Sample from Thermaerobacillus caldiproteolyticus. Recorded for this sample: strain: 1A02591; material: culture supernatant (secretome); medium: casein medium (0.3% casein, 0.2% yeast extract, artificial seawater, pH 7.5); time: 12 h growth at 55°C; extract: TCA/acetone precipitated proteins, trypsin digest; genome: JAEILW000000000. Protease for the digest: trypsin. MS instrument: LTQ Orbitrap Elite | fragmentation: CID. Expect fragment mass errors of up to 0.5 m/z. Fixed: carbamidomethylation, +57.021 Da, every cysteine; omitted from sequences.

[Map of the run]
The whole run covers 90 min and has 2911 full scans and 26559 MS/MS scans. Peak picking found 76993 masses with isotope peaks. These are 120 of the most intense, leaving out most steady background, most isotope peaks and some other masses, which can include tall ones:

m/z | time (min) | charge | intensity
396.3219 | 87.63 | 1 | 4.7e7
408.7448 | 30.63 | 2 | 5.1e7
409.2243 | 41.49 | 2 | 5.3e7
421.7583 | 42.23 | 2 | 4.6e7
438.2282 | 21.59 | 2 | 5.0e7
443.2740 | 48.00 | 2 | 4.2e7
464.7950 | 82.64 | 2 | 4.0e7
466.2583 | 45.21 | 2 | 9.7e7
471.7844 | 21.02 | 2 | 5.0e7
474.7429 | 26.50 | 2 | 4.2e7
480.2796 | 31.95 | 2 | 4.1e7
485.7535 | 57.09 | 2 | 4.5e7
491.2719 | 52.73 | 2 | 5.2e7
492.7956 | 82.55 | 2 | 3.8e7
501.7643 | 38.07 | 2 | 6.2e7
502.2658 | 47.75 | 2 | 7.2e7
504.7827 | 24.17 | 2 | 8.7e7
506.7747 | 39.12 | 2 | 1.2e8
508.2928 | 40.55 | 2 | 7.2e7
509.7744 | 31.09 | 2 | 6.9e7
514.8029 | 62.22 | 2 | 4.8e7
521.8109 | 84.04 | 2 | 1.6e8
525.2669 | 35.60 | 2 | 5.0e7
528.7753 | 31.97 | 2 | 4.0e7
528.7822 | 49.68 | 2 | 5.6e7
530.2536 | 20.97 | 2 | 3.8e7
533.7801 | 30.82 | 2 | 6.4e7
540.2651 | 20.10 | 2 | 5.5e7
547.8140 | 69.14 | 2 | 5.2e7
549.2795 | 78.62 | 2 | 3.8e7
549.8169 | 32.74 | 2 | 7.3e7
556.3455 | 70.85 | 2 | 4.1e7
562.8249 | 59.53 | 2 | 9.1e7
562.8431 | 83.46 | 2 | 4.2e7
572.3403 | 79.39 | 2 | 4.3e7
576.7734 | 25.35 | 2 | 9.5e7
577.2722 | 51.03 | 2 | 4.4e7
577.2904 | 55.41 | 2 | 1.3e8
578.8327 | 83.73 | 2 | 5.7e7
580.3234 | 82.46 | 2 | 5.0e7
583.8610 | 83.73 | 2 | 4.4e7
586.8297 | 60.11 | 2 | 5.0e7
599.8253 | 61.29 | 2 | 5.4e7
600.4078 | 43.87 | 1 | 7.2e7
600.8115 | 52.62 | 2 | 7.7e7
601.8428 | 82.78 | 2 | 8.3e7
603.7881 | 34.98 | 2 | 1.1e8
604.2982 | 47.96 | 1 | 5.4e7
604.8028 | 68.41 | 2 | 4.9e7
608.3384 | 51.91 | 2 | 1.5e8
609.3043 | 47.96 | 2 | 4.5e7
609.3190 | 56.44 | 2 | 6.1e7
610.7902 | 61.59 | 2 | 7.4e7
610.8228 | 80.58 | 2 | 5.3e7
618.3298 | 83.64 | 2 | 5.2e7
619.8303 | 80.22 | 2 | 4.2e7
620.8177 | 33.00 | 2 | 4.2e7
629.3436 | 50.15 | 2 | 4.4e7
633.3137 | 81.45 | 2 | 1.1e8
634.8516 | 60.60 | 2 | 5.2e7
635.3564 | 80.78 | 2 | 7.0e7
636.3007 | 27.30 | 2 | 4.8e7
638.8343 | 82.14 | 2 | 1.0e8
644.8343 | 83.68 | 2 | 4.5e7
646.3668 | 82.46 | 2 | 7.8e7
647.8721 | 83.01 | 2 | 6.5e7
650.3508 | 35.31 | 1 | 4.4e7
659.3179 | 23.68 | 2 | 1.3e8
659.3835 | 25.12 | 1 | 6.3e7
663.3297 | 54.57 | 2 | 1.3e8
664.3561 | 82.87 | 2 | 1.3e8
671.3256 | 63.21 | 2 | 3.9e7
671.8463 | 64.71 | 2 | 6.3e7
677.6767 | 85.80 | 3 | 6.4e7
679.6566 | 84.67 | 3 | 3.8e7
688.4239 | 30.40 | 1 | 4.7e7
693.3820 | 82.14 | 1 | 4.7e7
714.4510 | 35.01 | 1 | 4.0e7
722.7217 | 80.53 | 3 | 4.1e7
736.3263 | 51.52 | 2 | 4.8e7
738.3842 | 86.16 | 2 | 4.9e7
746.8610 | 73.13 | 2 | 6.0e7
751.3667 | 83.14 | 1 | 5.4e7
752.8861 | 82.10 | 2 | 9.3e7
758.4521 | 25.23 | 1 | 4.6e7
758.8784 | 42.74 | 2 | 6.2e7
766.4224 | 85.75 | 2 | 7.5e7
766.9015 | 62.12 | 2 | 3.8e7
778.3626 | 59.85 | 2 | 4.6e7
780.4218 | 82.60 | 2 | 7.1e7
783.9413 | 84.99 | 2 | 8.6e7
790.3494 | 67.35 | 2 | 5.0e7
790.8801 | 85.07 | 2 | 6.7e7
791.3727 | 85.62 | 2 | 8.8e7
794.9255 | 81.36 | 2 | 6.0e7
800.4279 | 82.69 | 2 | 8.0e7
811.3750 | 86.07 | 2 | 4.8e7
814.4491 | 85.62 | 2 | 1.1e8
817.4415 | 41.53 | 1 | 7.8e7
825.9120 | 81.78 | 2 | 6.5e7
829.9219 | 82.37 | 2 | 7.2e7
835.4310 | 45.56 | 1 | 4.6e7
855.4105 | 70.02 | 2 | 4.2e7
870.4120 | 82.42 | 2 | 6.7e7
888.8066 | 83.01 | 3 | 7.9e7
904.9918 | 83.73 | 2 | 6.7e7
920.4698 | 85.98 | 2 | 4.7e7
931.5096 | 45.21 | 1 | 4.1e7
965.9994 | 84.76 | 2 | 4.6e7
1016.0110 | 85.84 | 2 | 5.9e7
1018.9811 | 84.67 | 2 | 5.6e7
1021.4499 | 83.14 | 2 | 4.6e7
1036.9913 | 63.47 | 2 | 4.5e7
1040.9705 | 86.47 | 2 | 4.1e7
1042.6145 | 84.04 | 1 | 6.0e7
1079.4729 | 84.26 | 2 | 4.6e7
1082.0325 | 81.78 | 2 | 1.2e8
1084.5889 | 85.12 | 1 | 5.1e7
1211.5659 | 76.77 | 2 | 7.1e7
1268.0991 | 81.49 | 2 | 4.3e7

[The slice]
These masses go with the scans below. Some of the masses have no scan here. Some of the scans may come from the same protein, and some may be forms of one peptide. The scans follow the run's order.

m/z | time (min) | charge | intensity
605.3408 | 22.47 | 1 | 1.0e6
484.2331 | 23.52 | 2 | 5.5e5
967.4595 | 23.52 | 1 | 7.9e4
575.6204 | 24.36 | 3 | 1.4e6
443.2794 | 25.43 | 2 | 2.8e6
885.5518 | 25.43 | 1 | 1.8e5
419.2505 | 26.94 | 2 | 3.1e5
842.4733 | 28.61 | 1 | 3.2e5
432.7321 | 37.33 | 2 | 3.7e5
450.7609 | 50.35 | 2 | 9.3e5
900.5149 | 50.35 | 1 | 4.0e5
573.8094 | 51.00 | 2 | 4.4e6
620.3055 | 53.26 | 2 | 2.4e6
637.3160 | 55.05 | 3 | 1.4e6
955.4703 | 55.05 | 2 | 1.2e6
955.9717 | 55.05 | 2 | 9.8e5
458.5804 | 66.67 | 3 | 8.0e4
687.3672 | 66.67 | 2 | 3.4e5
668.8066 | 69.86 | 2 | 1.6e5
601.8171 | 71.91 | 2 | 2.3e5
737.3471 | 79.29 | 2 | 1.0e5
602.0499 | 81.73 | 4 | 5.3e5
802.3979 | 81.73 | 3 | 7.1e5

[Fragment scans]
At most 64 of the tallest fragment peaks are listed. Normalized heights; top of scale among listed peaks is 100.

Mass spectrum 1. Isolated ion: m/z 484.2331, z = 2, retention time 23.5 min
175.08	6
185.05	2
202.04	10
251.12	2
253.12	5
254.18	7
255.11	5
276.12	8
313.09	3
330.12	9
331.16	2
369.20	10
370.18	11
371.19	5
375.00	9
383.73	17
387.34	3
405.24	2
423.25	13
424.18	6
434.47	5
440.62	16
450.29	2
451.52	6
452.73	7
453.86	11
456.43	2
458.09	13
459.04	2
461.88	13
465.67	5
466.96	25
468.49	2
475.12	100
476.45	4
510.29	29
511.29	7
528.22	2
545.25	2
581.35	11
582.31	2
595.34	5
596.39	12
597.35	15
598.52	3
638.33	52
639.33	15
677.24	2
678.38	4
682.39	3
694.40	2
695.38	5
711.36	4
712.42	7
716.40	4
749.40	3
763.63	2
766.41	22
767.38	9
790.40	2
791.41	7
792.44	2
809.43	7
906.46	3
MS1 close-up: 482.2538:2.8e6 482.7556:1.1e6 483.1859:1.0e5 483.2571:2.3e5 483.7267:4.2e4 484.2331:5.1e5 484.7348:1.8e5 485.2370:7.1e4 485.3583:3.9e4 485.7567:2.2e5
Peptide: SNQGASFTR (99%)
Source protein: succinate dehydrogenase (HNR31_000463, A0A7W0BWQ5, Thermaerobacillus caldiproteolyticus)
Fragment ions:
175.08	6	y1
185.05	2	b2-NH3
202.04	10	b2
251.12	2	n/a
253.12	5	n/a
254.18	7	n/a
255.11	5	n/a
276.12	8	y2
313.09	3	b3-NH3
330.12	9	b3
331.16	2	n/a
369.20	10	b4-H2O
370.18	11	b4-NH3
371.19	5	n/a
375.00	9	n/a
383.73	17	y7++
387.34	3	n/a
405.24	2	y3-H2O
423.25	13	y3
424.18	6	n/a
434.47	5	n/a
440.62	16	y8++
450.29	2	n/a
451.52	6	n/a
452.73	7	n/a
453.86	11	n/a
456.43	2	n/a
458.09	13	b5
459.04	2	b5 isotope
461.88	13	n/a
465.67	5	n/a
466.96	25	n/a
468.49	2	n/a
475.12	100	precursor-H2O++
476.45	4	n/a
510.29	29	y4
511.29	7	y4 isotope
528.22	2	b6-NH3
545.25	2	b6
581.35	11	y5
582.31	2	y5 isotope
595.34	5	n/a
596.39	12	n/a
597.35	15	n/a
598.52	3	n/a
638.33	52	y6
639.33	15	y6 isotope
677.24	2	n/a
678.38	4	n/a
682.39	3	n/a
694.40	2	n/a
695.38	5	n/a
711.36	4	n/a
712.42	7	n/a
716.40	4	n/a
749.40	3	y7-NH3
763.63	2	n/a
766.41	22	y7
767.38	9	y7 isotope
790.40	2	n/a
791.41	7	n/a
792.44	2	n/a
809.43	7	n/a
906.46	3	n/a

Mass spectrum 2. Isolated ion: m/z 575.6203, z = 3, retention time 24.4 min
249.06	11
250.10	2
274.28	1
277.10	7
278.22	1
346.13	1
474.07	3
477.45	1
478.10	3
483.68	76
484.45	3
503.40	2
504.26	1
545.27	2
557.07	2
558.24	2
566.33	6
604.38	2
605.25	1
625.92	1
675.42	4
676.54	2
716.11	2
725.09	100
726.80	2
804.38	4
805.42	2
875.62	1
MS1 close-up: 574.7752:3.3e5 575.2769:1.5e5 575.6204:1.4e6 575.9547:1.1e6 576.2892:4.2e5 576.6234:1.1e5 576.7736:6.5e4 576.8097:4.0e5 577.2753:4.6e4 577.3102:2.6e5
Peptide: unassigned

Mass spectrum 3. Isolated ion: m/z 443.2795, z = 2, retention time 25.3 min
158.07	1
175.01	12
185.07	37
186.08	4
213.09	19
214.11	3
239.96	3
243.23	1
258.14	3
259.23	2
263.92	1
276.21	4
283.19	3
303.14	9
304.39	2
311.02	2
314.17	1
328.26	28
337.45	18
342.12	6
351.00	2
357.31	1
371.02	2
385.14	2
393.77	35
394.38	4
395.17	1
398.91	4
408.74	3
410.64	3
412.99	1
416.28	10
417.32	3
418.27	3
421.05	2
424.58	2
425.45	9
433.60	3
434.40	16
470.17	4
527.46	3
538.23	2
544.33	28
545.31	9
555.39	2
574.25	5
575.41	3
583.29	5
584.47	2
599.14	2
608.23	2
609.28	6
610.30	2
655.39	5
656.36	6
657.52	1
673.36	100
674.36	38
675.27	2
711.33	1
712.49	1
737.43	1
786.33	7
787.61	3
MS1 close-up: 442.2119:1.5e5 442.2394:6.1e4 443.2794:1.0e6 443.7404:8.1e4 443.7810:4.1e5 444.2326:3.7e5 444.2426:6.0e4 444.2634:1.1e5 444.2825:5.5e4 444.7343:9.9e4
Peptide: VIEQLKR (99%)
Source protein: Putative competence-damage inducible protein (cinA, A0A7W0C135, Thermaerobacillus caldiproteolyticus)
Fragment ions:
158.07	1	n/a
175.01	12	y1
185.07	37	a2
186.08	4	n/a
213.09	19	b2
214.11	3	n/a
239.96	3	n/a
243.23	1	n/a
258.14	3	n/a
259.23	2	n/a
263.92	1	n/a
276.21	4	n/a
283.19	3	n/a
303.14	9	y2
304.39	2	n/a
311.02	2	n/a
314.17	1	n/a
328.26	28	y5-H2O++
337.45	18	y5++
342.12	6	b3
351.00	2	n/a
357.31	1	n/a
371.02	2	n/a
385.14	2	n/a
393.77	35	y6++
394.38	4	n/a
395.17	1	n/a
398.91	4	n/a
408.74	3	n/a
410.64	3	n/a
412.99	1	n/a
416.28	10	y3
417.32	3	y3 isotope
418.27	3	n/a
421.05	2	n/a
424.58	2	n/a
425.45	9	n/a
433.60	3	n/a
434.40	16	precursor-H2O++
470.17	4	b4
527.46	3	n/a
538.23	2	n/a
544.33	28	y4
545.31	9	y4 isotope
555.39	2	n/a
574.25	5	n/a
575.41	3	n/a
583.29	5	b5
584.47	2	b5 isotope
599.14	2	n/a
608.23	2	n/a
609.28	6	n/a
610.30	2	n/a
655.39	5	y5-H2O
656.36	6	y5-NH3
657.52	1	y5-NH3 isotope
673.36	100	y5
674.36	38	y5 isotope
675.27	2	n/a
711.33	1	n/a
712.49	1	n/a
737.43	1	n/a
786.33	7	y6
787.61	3	n/a

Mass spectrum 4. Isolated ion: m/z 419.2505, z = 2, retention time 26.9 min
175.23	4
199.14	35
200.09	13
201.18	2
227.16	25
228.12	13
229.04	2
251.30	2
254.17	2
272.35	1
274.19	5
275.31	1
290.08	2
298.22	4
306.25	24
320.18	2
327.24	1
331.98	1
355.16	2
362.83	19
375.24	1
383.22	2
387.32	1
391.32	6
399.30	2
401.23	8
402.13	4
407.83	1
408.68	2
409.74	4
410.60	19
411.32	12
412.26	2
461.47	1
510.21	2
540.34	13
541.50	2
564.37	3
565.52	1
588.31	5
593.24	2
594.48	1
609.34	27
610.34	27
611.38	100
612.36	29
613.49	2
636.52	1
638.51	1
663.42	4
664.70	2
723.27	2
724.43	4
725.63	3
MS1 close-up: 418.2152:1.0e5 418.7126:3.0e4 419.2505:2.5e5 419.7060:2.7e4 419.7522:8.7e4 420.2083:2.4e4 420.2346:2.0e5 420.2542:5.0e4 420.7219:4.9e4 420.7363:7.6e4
Peptide: LLAEHVR (99%)
Source protein: Putative competence-damage inducible protein (cinA, A0A7W0C135, Thermaerobacillus caldiproteolyticus)
Fragment ions:
175.23	4	y1
199.14	35	a2
200.09	13	n/a
201.18	2	n/a
227.16	25	b2
228.12	13	n/a
229.04	2	n/a
251.30	2	n/a
254.17	2	n/a
272.35	1	n/a
274.19	5	y2
275.31	1	n/a
290.08	2	n/a
298.22	4	b3
306.25	24	y5++
320.18	2	n/a
327.24	1	n/a
331.98	1	n/a
355.16	2	n/a
362.83	19	y6++
375.24	1	n/a
383.22	2	n/a
387.32	1	n/a
391.32	6	n/a
399.30	2	n/a
401.23	8	n/a
402.13	4	n/a
407.83	1	n/a
408.68	2	n/a
409.74	4	n/a
410.60	19	precursor-H2O++
411.32	12	y3
412.26	2	y3 isotope
461.47	1	n/a
510.21	2	n/a
540.34	13	y4
541.50	2	y4 isotope
564.37	3	b5
565.52	1	b5 isotope
588.31	5	n/a
593.24	2	n/a
594.48	1	n/a
609.34	27	n/a
610.34	27	n/a
611.38	100	y5
612.36	29	y5 isotope
613.49	2	n/a
636.52	1	n/a
638.51	1	n/a
663.42	4	b6
664.70	2	n/a
723.27	2	n/a
724.43	4	y6
725.63	3	n/a

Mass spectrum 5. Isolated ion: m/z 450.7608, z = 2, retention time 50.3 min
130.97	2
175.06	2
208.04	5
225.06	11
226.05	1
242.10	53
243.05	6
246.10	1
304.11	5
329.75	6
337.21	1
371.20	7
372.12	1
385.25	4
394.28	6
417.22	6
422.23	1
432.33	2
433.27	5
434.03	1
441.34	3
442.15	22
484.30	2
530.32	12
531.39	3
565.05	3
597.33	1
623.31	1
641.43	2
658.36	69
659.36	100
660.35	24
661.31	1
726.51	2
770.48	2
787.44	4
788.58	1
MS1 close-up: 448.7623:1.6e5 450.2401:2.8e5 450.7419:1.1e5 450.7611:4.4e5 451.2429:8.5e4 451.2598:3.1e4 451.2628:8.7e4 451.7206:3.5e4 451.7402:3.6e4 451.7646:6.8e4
Peptide: IQELLER (90%)
Source protein: succinate dehydrogenase (HNR31_000463, A0A7W0BWQ5, Thermaerobacillus caldiproteolyticus)
Fragment ions:
130.97	2	n/a
175.06	2	y1
208.04	5	n/a
225.06	11	b2-NH3
226.05	1	n/a
242.10	53	b2
243.05	6	n/a
246.10	1	n/a
304.11	5	y2
329.75	6	n/a
337.21	1	n/a
371.20	7	b3
372.12	1	b3 isotope
385.25	4	y6-H2O++
394.28	6	y6++
417.22	6	y3
422.23	1	n/a
432.33	2	n/a
433.27	5	n/a
434.03	1	n/a
441.34	3	n/a
442.15	22	n/a
484.30	2	b4
530.32	12	y4
531.39	3	y4 isotope
565.05	3	n/a
597.33	1	b5
623.31	1	n/a
641.43	2	n/a
658.36	69	n/a
659.36	100	y5
660.35	24	y5 isotope
661.31	1	n/a
726.51	2	n/a
770.48	2	y6-NH3
787.44	4	y6
788.58	1	y6 isotope

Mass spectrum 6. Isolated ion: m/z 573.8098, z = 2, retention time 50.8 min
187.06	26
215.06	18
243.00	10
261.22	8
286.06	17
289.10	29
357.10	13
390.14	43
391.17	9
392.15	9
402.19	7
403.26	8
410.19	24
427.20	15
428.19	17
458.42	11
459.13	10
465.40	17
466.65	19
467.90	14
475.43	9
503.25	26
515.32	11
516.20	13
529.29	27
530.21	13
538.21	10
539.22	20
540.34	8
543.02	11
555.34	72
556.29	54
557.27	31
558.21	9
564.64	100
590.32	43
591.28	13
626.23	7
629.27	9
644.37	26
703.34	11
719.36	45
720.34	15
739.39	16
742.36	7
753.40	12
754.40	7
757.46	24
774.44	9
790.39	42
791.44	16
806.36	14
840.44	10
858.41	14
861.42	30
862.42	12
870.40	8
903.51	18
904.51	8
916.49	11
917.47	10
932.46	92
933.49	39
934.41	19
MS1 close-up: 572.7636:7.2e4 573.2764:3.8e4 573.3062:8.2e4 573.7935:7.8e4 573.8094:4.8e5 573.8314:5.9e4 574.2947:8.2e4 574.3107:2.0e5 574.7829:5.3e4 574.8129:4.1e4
Peptide: TIAAAESLTGGR (99%)
Source protein: Putative competence-damage inducible protein (cinA, A0A7W0C135, Thermaerobacillus caldiproteolyticus)
Fragment ions:
187.06	26	a2
215.06	18	b2 or y2-NH3
243.00	10	n/a
261.22	8	n/a
286.06	17	b3
289.10	29	y3
357.10	13	b4
390.14	43	y4
391.17	9	y4 isotope
392.15	9	n/a
402.19	7	n/a
403.26	8	n/a
410.19	24	b5-H2O
427.20	15	n/a
428.19	17	b5
458.42	11	n/a
459.13	10	n/a
465.40	17	n/a
466.65	19	n/a
467.90	14	n/a
475.43	9	n/a
503.25	26	y5
515.32	11	n/a
516.20	13	n/a
529.29	27	a6
530.21	13	n/a
538.21	10	n/a
539.22	20	b6-H2O
540.34	8	b6-H2O isotope
543.02	11	n/a
555.34	72	n/a
556.29	54	n/a
557.27	31	n/a
558.21	9	n/a
564.64	100	precursor-H2O++
590.32	43	y6
591.28	13	y6 isotope
626.23	7	b7-H2O
629.27	9	n/a
644.37	26	b7
703.34	11	n/a
719.36	45	y7
720.34	15	y7 isotope
739.39	16	b8-H2O
742.36	7	n/a
753.40	12	n/a
754.40	7	n/a
757.46	24	b8
774.44	9	n/a
790.39	42	y8
791.44	16	y8 isotope
806.36	14	n/a
840.44	10	b9-H2O
858.41	14	b9
861.42	30	y9
862.42	12	y9 isotope
870.40	8	n/a
903.51	18	n/a
904.51	8	n/a
916.49	11	n/a
917.47	10	n/a
932.46	92	y10
933.49	39	y10 isotope
934.41	19	n/a

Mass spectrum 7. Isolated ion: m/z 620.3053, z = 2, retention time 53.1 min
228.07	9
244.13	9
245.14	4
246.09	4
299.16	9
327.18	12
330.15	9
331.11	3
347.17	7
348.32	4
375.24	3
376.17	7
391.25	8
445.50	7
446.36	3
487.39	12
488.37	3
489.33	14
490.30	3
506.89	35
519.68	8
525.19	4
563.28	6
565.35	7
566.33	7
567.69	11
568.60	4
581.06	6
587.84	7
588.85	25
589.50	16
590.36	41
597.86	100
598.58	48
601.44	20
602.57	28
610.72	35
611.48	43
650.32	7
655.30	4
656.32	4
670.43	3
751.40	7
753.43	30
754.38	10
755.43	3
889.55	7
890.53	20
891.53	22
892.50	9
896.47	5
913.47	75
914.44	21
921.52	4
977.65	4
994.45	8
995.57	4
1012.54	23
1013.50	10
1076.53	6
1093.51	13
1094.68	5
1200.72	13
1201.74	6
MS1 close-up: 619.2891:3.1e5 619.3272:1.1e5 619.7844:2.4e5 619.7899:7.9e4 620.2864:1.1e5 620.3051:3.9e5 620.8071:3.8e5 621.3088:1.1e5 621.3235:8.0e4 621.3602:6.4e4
Peptide: GGIVCYTNEVK (99%)
Source protein: Putative competence-damage inducible protein (cinA, A0A7W0C135, Thermaerobacillus caldiproteolyticus)
Fragment ions:
228.07	9	b3
244.13	9	n/a
245.14	4	n/a
246.09	4	y2
299.16	9	a4
327.18	12	b4
330.15	9	n/a
331.11	3	n/a
347.17	7	n/a
348.32	4	n/a
375.24	3	y3
376.17	7	n/a
391.25	8	n/a
445.50	7	n/a
446.36	3	n/a
487.39	12	b5
488.37	3	b5 isotope
489.33	14	y4
490.30	3	y4 isotope
506.89	35	y8++
519.68	8	n/a
525.19	4	n/a
563.28	6	n/a
565.35	7	n/a
566.33	7	n/a
567.69	11	n/a
568.60	4	n/a
581.06	6	n/a
587.84	7	n/a
588.85	25	n/a
589.50	16	n/a
590.36	41	y5
597.86	100	n/a
598.58	48	n/a
601.44	20	n/a
602.57	28	n/a
610.72	35	n/a
611.48	43	precursor-H2O++
650.32	7	b6
655.30	4	n/a
656.32	4	n/a
670.43	3	n/a
751.40	7	b7
753.43	30	y6
754.38	10	y6 isotope
755.43	3	n/a
889.55	7	n/a
890.53	20	n/a
891.53	22	n/a
892.50	9	n/a
896.47	5	y7-NH3
913.47	75	y7
914.44	21	y7 isotope
921.52	4	n/a
977.65	4	n/a
994.45	8	b9
995.57	4	n/a
1012.54	23	y8
1013.50	10	y8 isotope
1076.53	6	b10-NH3
1093.51	13	b10
1094.68	5	b10 isotope
1200.72	13	n/a
1201.74	6	n/a

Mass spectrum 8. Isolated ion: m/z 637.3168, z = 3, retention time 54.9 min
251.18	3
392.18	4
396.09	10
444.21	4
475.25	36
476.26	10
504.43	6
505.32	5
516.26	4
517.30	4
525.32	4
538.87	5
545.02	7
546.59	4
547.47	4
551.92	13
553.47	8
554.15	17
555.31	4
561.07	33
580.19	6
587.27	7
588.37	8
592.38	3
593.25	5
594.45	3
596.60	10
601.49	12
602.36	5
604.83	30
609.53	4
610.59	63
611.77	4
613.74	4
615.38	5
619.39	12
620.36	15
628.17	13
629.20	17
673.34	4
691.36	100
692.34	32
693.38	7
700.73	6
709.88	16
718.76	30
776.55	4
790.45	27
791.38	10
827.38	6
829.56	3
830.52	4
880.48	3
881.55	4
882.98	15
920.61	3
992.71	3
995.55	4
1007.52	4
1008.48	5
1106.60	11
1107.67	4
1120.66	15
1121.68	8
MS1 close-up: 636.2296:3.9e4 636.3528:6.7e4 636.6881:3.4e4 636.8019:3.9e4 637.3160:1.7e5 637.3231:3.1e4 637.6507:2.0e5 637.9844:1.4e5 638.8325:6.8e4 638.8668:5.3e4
Peptide: IPHSVLETDGAVSEPCAK (90%)
Source protein: Putative competence-damage inducible protein (cinA, A0A7W0C135, Thermaerobacillus caldiproteolyticus)
Fragment ions:
251.18	3	n/a
392.18	4	n/a
396.09	10	y7++
444.21	4	n/a
475.25	36	y4
476.26	10	y4 isotope
504.43	6	n/a
505.32	5	n/a
516.26	4	n/a
517.30	4	n/a
525.32	4	b10++
538.87	5	n/a
545.02	7	n/a
546.59	4	n/a
547.47	4	n/a
551.92	13	b11-H2O++
553.47	8	n/a
554.15	17	n/a
555.31	4	n/a
561.07	33	b11++
580.19	6	n/a
587.27	7	y5-NH3
588.37	8	n/a
592.38	3	n/a
593.25	5	n/a
594.45	3	n/a
596.60	10	n/a
601.49	12	b12-H2O++
602.36	5	n/a
604.83	30	n/a
609.53	4	n/a
610.59	63	b12++
611.77	4	n/a
613.74	4	n/a
615.38	5	n/a
619.39	12	a6
620.36	15	n/a
628.17	13	n/a
629.20	17	n/a
673.34	4	y6-H2O
691.36	100	y6
692.34	32	y6 isotope
693.38	7	n/a
700.73	6	n/a
709.88	16	n/a
718.76	30	b14++
776.55	4	b7
790.45	27	y7
791.38	10	y7 isotope
827.38	6	n/a
829.56	3	n/a
830.52	4	n/a
880.48	3	n/a
881.55	4	n/a
882.98	15	n/a
920.61	3	n/a
992.71	3	b9
995.55	4	n/a
1007.52	4	n/a
1008.48	5	n/a
1106.60	11	n/a
1107.67	4	n/a
1120.66	15	b11
1121.68	8	b11 isotope

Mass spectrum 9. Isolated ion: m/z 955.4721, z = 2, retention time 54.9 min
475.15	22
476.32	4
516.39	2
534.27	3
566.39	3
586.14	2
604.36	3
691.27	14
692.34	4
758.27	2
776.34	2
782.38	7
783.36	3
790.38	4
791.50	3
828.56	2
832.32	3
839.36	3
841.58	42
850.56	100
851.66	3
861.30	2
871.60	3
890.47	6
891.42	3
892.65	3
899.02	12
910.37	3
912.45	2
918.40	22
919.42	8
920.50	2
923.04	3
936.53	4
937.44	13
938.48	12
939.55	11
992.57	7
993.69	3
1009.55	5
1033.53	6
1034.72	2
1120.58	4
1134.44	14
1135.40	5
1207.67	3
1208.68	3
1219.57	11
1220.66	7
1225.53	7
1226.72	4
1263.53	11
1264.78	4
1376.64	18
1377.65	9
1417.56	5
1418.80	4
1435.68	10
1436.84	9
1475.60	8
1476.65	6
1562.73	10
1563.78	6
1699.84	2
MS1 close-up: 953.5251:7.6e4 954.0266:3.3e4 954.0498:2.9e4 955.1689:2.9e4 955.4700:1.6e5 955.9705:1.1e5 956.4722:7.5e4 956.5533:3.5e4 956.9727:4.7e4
The same neutral mass as scan 8, at another charge and at about the same time. Recurring here: scan 8's b7, b9, b11, y4, y6 and y7.
Peptide: IPHSVLETDGAVSEPCAK (99%)
Source protein: Putative competence-damage inducible protein (cinA, A0A7W0C135, Thermaerobacillus caldiproteolyticus)
Fragment ions:
475.15	22	y4
476.32	4	y4 isotope
516.39	2	n/a
534.27	3	b5
566.39	3	n/a
586.14	2	y5-H2O
604.36	3	y5
691.27	14	y6
692.34	4	y6 isotope
758.27	2	n/a
776.34	2	b7
782.38	7	n/a
783.36	3	n/a
790.38	4	y7
791.50	3	n/a
828.56	2	n/a
832.32	3	n/a
839.36	3	n/a
841.58	42	y16-H2O++
850.56	100	y16++
851.66	3	n/a
861.30	2	y8
871.60	3	n/a
890.47	6	n/a
891.42	3	n/a
892.65	3	n/a
899.02	12	y17++
910.37	3	n/a
912.45	2	n/a
918.40	22	y9
919.42	8	y9 isotope
920.50	2	n/a
923.04	3	n/a
936.53	4	n/a
937.44	13	n/a
938.48	12	n/a
939.55	11	n/a
992.57	7	b9
993.69	3	b9 isotope
1009.55	5	n/a
1033.53	6	y10
1034.72	2	y10 isotope
1120.58	4	b11
1134.44	14	y11
1135.40	5	y11 isotope
1207.67	3	n/a
1208.68	3	n/a
1219.57	11	b12
1220.66	7	b12 isotope
1225.53	7	n/a
1226.72	4	n/a
1263.53	11	y12
1264.78	4	n/a
1376.64	18	y13
1377.65	9	y13 isotope
1417.56	5	n/a
1418.80	4	n/a
1435.68	10	b14
1436.84	9	b14 isotope
1475.60	8	y14
1476.65	6	y14 isotope
1562.73	10	y15
1563.78	6	y15 isotope
1699.84	2	y16

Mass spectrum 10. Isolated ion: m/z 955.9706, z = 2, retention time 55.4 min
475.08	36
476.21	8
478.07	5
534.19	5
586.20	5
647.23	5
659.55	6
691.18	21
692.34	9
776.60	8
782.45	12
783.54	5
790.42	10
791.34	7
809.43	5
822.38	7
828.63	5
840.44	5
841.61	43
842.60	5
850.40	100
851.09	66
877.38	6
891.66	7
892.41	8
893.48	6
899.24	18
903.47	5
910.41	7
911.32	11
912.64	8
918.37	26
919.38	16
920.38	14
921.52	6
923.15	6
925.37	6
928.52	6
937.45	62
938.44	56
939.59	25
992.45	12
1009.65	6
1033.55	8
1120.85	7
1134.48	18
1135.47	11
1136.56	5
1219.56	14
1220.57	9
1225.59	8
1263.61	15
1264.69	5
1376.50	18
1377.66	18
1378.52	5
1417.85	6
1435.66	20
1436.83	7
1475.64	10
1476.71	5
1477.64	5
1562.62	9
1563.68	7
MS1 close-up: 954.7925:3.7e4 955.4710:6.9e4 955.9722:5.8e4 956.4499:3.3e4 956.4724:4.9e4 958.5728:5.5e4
Peptide: IPHSVLETDGAVSEPCAK at M+1 (99%)
Source protein: Putative competence-damage inducible protein (cinA, A0A7W0C135, Thermaerobacillus caldiproteolyticus)
Fragment ions:
475.08	36	y4
476.21	8	y4 isotope
478.07	5	n/a
534.19	5	b5
586.20	5	y5-H2O
647.23	5	b6
659.55	6	n/a
691.18	21	y6
692.34	9	y6 isotope
776.60	8	n/a
782.45	12	n/a
783.54	5	n/a
790.42	10	y7
791.34	7	y7 isotope
809.43	5	n/a
822.38	7	n/a
828.63	5	n/a
840.44	5	n/a
841.61	43	y16-H2O++
842.60	5	n/a
850.40	100	y16++
851.09	66	n/a
877.38	6	b8
891.66	7	n/a
892.41	8	n/a
893.48	6	n/a
899.24	18	n/a
903.47	5	n/a
910.41	7	n/a
911.32	11	n/a
912.64	8	n/a
918.37	26	y9
919.38	16	y9 isotope
920.38	14	n/a
921.52	6	n/a
923.15	6	n/a
925.37	6	n/a
928.52	6	n/a
937.45	62	n/a
938.44	56	n/a
939.59	25	n/a
992.45	12	b9
1009.65	6	n/a
1033.55	8	y10
1120.85	7	n/a
1134.48	18	y11
1135.47	11	y11 isotope
1136.56	5	n/a
1219.56	14	b12
1220.57	9	b12 isotope
1225.59	8	n/a
1263.61	15	y12
1264.69	5	y12 isotope
1376.50	18	y13
1377.66	18	y13 isotope
1378.52	5	n/a
1417.85	6	n/a
1435.66	20	b14
1436.83	7	b14 isotope
1475.64	10	y14
1476.71	5	y14 isotope
1477.64	5	n/a
1562.62	9	y15
1563.68	7	y15 isotope

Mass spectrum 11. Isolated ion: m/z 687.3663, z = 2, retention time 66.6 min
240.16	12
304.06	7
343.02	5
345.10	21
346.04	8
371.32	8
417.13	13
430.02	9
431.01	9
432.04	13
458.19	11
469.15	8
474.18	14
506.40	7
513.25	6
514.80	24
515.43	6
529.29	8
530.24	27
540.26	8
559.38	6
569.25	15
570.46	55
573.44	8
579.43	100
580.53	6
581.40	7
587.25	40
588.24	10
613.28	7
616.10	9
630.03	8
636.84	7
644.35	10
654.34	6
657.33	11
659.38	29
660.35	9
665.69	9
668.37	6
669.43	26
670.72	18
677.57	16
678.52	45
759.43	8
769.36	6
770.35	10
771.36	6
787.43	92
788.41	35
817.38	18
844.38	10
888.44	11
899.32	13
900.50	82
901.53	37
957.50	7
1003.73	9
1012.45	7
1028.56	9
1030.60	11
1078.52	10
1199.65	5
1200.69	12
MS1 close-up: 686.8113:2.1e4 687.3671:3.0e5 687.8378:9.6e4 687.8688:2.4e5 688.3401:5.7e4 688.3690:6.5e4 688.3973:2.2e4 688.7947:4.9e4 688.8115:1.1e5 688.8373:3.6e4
Against scan 5, this peptide measures about 473.21 Da heavier. Recurring here: that scan's y2, y3, y4, y5 and y6. Moved by the same mass: scan 5's b3 to 844.38 (b7 here), b4 to 957.50 (b8 here).
Peptide: TDEKIQELLER (99%)
Source protein: succinate dehydrogenase (HNR31_000463, A0A7W0BWQ5, Thermaerobacillus caldiproteolyticus)
Fragment ions:
240.16	12	n/a
304.06	7	y2
343.02	5	n/a
345.10	21	n/a
346.04	8	b3
371.32	8	n/a
417.13	13	y3
430.02	9	n/a
431.01	9	n/a
432.04	13	n/a
458.19	11	n/a
469.15	8	n/a
474.18	14	b4
506.40	7	n/a
513.25	6	y4-NH3
514.80	24	y8++
515.43	6	n/a
529.29	8	n/a
530.24	27	y4
540.26	8	n/a
559.38	6	n/a
569.25	15	b5-H2O
570.46	55	y9-H2O++
573.44	8	n/a
579.43	100	y9++
580.53	6	n/a
581.40	7	n/a
587.25	40	b5
588.24	10	b5 isotope
613.28	7	n/a
616.10	9	n/a
630.03	8	n/a
636.84	7	y10++
644.35	10	n/a
654.34	6	n/a
657.33	11	n/a
659.38	29	y5
660.35	9	y5 isotope
665.69	9	n/a
668.37	6	n/a
669.43	26	n/a
670.72	18	n/a
677.57	16	n/a
678.52	45	precursor-H2O++
759.43	8	n/a
769.36	6	y6-H2O
770.35	10	y6-NH3
771.36	6	y6-NH3 isotope
787.43	92	y6
788.41	35	y6 isotope
817.38	18	n/a
844.38	10	b7
888.44	11	n/a
899.32	13	n/a
900.50	82	y7
901.53	37	y7 isotope
957.50	7	b8
1003.73	9	n/a
1012.45	7	n/a
1028.56	9	y8
1030.60	11	n/a
1078.52	10	n/a
1199.65	5	b10
1200.69	12	n/a

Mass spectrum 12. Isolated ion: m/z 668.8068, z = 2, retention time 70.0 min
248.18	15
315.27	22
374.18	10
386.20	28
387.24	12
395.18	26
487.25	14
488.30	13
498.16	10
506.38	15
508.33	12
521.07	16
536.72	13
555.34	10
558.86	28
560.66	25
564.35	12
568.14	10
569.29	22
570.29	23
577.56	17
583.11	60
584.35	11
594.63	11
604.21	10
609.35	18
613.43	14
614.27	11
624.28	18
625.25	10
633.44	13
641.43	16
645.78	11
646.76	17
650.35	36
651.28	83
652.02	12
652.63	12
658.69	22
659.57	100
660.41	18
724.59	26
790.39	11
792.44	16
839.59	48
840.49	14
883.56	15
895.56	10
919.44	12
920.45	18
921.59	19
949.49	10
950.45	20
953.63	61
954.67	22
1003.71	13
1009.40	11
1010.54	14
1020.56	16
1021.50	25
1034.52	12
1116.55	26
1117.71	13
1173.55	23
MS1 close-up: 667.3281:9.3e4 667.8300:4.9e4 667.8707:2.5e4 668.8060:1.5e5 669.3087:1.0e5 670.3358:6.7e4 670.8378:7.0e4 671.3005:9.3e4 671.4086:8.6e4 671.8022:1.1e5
Peptide: YGYNDDTLFTK (99%)
Source protein: Putative competence-damage inducible protein (cinA, A0A7W0C135, Thermaerobacillus caldiproteolyticus)
Fragment ions:
248.18	15	y2
315.27	22	n/a
374.18	10	n/a
386.20	28	n/a
387.24	12	n/a
395.18	26	y3
487.25	14	n/a
488.30	13	n/a
498.16	10	b4
506.38	15	n/a
508.33	12	y4
521.07	16	n/a
536.72	13	n/a
555.34	10	n/a
558.86	28	y9++
560.66	25	n/a
564.35	12	n/a
568.14	10	n/a
569.29	22	n/a
570.29	23	n/a
577.56	17	n/a
583.11	60	n/a
584.35	11	n/a
594.63	11	n/a
604.21	10	n/a
609.35	18	y5
613.43	14	b5
614.27	11	n/a
624.28	18	n/a
625.25	10	n/a
633.44	13	n/a
641.43	16	n/a
645.78	11	n/a
646.76	17	n/a
650.35	36	n/a
651.28	83	n/a
652.02	12	n/a
652.63	12	n/a
658.69	22	n/a
659.57	100	precursor-H2O++
660.41	18	n/a
724.59	26	y6
790.39	11	n/a
792.44	16	n/a
839.59	48	y7
840.49	14	y7 isotope
883.56	15	n/a
895.56	10	n/a
919.44	12	n/a
920.45	18	n/a
921.59	19	n/a
949.49	10	n/a
950.45	20	n/a
953.63	61	y8
954.67	22	y8 isotope
1003.71	13	n/a
1009.40	11	n/a
1010.54	14	n/a
1020.56	16	n/a
1021.50	25	n/a
1034.52	12	n/a
1116.55	26	y9
1117.71	13	y9 isotope
1173.55	23	y10

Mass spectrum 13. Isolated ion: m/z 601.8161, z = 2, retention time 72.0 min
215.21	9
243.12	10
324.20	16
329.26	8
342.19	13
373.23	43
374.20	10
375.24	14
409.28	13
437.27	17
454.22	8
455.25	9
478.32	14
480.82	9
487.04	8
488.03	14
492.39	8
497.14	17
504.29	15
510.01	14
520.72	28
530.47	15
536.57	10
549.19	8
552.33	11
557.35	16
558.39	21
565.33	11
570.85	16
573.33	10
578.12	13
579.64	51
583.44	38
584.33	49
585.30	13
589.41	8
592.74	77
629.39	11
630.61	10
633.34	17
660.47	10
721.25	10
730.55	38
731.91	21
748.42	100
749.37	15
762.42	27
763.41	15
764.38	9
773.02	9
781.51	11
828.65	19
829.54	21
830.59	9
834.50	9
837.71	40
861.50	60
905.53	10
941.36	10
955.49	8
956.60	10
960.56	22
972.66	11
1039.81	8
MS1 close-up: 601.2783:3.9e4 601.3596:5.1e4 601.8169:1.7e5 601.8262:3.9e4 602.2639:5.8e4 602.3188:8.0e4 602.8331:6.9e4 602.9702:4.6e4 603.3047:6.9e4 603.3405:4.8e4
Peptide: ELVIDEESLR (99%)
Source protein: Putative competence-damage inducible protein (cinA, A0A7W0C135, Thermaerobacillus caldiproteolyticus)
Fragment ions:
215.21	9	a2
243.12	10	b2
324.20	16	b3-H2O
329.26	8	n/a
342.19	13	b3
373.23	43	n/a
374.20	10	n/a
375.24	14	y3
409.28	13	n/a
437.27	17	b4-H2O
454.22	8	n/a
455.25	9	b4
478.32	14	n/a
480.82	9	y8++
487.04	8	n/a
488.03	14	n/a
492.39	8	n/a
497.14	17	n/a
504.29	15	y4
510.01	14	n/a
520.72	28	n/a
530.47	15	n/a
536.57	10	n/a
549.19	8	n/a
552.33	11	b5-H2O
557.35	16	n/a
558.39	21	n/a
565.33	11	n/a
570.85	16	n/a
573.33	10	n/a
578.12	13	n/a
579.64	51	n/a
583.44	38	n/a
584.33	49	n/a
585.30	13	n/a
589.41	8	n/a
592.74	77	precursor-H2O++
629.39	11	n/a
630.61	10	n/a
633.34	17	y5
660.47	10	n/a
721.25	10	n/a
730.55	38	n/a
731.91	21	n/a
748.42	100	y6
749.37	15	y6 isotope
762.42	27	n/a
763.41	15	n/a
764.38	9	n/a
773.02	9	n/a
781.51	11	n/a
828.65	19	n/a
829.54	21	n/a
830.59	9	n/a
834.50	9	n/a
837.71	40	n/a
861.50	60	y7
905.53	10	n/a
941.36	10	n/a
955.49	8	n/a
956.60	10	n/a
960.56	22	y8
972.66	11	n/a
1039.81	8	n/a

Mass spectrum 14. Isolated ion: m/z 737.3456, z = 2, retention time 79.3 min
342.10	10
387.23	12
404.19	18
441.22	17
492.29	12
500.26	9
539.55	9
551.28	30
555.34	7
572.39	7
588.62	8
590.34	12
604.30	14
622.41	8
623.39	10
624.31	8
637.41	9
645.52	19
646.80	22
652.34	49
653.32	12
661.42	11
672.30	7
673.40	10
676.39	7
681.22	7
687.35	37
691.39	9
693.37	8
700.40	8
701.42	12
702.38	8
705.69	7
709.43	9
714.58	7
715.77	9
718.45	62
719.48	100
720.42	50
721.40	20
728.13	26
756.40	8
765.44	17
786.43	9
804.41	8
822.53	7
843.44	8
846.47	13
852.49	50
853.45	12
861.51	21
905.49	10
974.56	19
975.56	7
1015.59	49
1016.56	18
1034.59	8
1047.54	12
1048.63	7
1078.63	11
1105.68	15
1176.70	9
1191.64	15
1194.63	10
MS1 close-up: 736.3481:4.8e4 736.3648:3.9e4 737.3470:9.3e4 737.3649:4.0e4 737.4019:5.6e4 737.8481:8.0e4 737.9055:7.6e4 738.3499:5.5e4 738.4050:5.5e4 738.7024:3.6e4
Peptide: ETEVYSLTFGGDR (99%)
Source protein: Putative competence-damage inducible protein (cinA, A0A7W0C135, Thermaerobacillus caldiproteolyticus)
Fragment ions:
342.10	10	b3-H2O
387.23	12	y4-NH3
404.19	18	y4
441.22	17	b4-H2O
492.29	12	n/a
500.26	9	n/a
539.55	9	n/a
551.28	30	y5
555.34	7	n/a
572.39	7	n/a
588.62	8	n/a
590.34	12	n/a
604.30	14	b5-H2O
622.41	8	b5 or y11++
623.39	10	n/a
624.31	8	n/a
637.41	9	n/a
645.52	19	n/a
646.80	22	n/a
652.34	49	y6
653.32	12	y6 isotope
661.42	11	n/a
672.30	7	n/a
673.40	10	n/a
676.39	7	n/a
681.22	7	n/a
687.35	37	n/a
691.39	9	b6-H2O
693.37	8	n/a
700.40	8	n/a
701.42	12	n/a
702.38	8	n/a
705.69	7	n/a
709.43	9	b6
714.58	7	n/a
715.77	9	n/a
718.45	62	n/a
719.48	100	n/a
720.42	50	n/a
721.40	20	n/a
728.13	26	n/a
756.40	8	n/a
765.44	17	y7
786.43	9	n/a
804.41	8	b7-H2O
822.53	7	b7
843.44	8	n/a
846.47	13	n/a
852.49	50	y8
853.45	12	y8 isotope
861.51	21	n/a
905.49	10	b8-H2O
974.56	19	n/a
975.56	7	n/a
1015.59	49	y9
1016.56	18	y9 isotope
1034.59	8	n/a
1047.54	12	n/a
1048.63	7	n/a
1078.63	11	n/a
1105.68	15	n/a
1176.70	9	n/a
1191.64	15	n/a
1194.63	10	n/a

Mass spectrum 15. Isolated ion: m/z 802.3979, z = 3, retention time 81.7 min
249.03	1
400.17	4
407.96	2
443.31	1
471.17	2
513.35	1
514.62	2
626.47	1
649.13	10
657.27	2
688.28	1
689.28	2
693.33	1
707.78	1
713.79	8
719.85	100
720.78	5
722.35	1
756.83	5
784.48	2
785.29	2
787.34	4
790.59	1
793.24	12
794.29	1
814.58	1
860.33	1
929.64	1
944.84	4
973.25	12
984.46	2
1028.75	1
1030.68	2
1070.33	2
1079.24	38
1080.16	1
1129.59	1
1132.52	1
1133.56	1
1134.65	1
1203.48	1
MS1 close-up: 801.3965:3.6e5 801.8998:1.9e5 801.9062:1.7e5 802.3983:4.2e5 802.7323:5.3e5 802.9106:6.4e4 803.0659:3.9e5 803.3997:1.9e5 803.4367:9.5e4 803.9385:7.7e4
Peptide: FTPDGPAFHYEDVDTSLIKPR (99%)
Source protein: succinate dehydrogenase (HNR31_000463, A0A7W0BWQ5, Thermaerobacillus caldiproteolyticus)
Fragment ions:
249.03	1	n/a
400.17	4	y3
407.96	2	y7++
443.31	1	n/a
471.17	2	n/a
513.35	1	n/a
514.62	2	n/a
626.47	1	n/a
649.13	10	y17+++
657.27	2	n/a
688.28	1	n/a
689.28	2	n/a
693.33	1	n/a
707.78	1	n/a
713.79	8	y6 or y19-H2O+++
719.85	100	y19+++
720.78	5	n/a
722.35	1	n/a
756.83	5	n/a
784.48	2	n/a
785.29	2	n/a
787.34	4	n/a
790.59	1	n/a
793.24	12	n/a
794.29	1	n/a
814.58	1	n/a
860.33	1	n/a
929.64	1	n/a
944.84	4	y16++
973.25	12	y17++
984.46	2	n/a
1028.75	1	n/a
1030.68	2	y18++
1070.33	2	n/a
1079.24	38	y19++
1080.16	1	n/a
1129.59	1	n/a
1132.52	1	n/a
1133.56	1	b10
1134.65	1	n/a
1203.48	1	n/a

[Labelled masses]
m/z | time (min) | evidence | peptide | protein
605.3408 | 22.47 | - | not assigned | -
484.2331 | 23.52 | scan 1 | SNQGASFTR | succinate dehydrogenase (A0A7W0BWQ5)
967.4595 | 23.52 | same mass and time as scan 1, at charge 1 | SNQGASFTR | succinate dehydrogenase (A0A7W0BWQ5)
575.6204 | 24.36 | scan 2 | not assigned | -
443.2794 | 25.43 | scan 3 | VIEQLKR | cinA
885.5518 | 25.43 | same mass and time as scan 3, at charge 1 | VIEQLKR | cinA
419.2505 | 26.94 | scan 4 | LLAEHVR | cinA
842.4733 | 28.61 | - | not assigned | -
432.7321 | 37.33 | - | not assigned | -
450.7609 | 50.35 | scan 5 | IQELLER | succinate dehydrogenase (A0A7W0BWQ5)
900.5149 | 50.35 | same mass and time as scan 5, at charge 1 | IQELLER | succinate dehydrogenase (A0A7W0BWQ5)
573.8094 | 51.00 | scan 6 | TIAAAESLTGGR | cinA
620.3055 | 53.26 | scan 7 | GGIVCYTNEVK | cinA
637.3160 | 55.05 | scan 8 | IPHSVLETDGAVSEPCAK | cinA
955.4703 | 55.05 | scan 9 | IPHSVLETDGAVSEPCAK | cinA
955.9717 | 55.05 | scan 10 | IPHSVLETDGAVSEPCAK at M+1 | cinA
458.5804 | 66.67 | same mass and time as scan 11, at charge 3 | TDEKIQELLER | succinate dehydrogenase (A0A7W0BWQ5)
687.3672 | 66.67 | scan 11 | TDEKIQELLER | succinate dehydrogenase (A0A7W0BWQ5)
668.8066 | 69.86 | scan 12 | YGYNDDTLFTK | cinA
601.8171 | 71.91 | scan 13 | ELVIDEESLR | cinA
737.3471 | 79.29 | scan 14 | ETEVYSLTFGGDR | cinA
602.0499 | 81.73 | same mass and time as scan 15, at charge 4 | FTPDGPAFHYEDVDTSLIKPR | succinate dehydrogenase (A0A7W0BWQ5)
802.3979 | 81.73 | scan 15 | FTPDGPAFHYEDVDTSLIKPR | succinate dehydrogenase (A0A7W0BWQ5)

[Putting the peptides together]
- Scans 1, 5, 11 and 15: 4 peptides of succinate dehydrogenase (HNR31_000463, A0A7W0BWQ5, Thermaerobacillus caldiproteolyticus). These scans cover residues 475-485, 498-506 and 553-573 of its 585 residues.
- Scans 3, 4, 6, 7, 8, 9, 10, 12, 13 and 14: 8 peptides of Putative competence-damage inducible protein (cinA, A0A7W0C135, Thermaerobacillus caldiproteolyticus). These scans cover residues 88-97, 252-269, 273-284, 301-311, 317-341 and 379-391 of its 414 residues.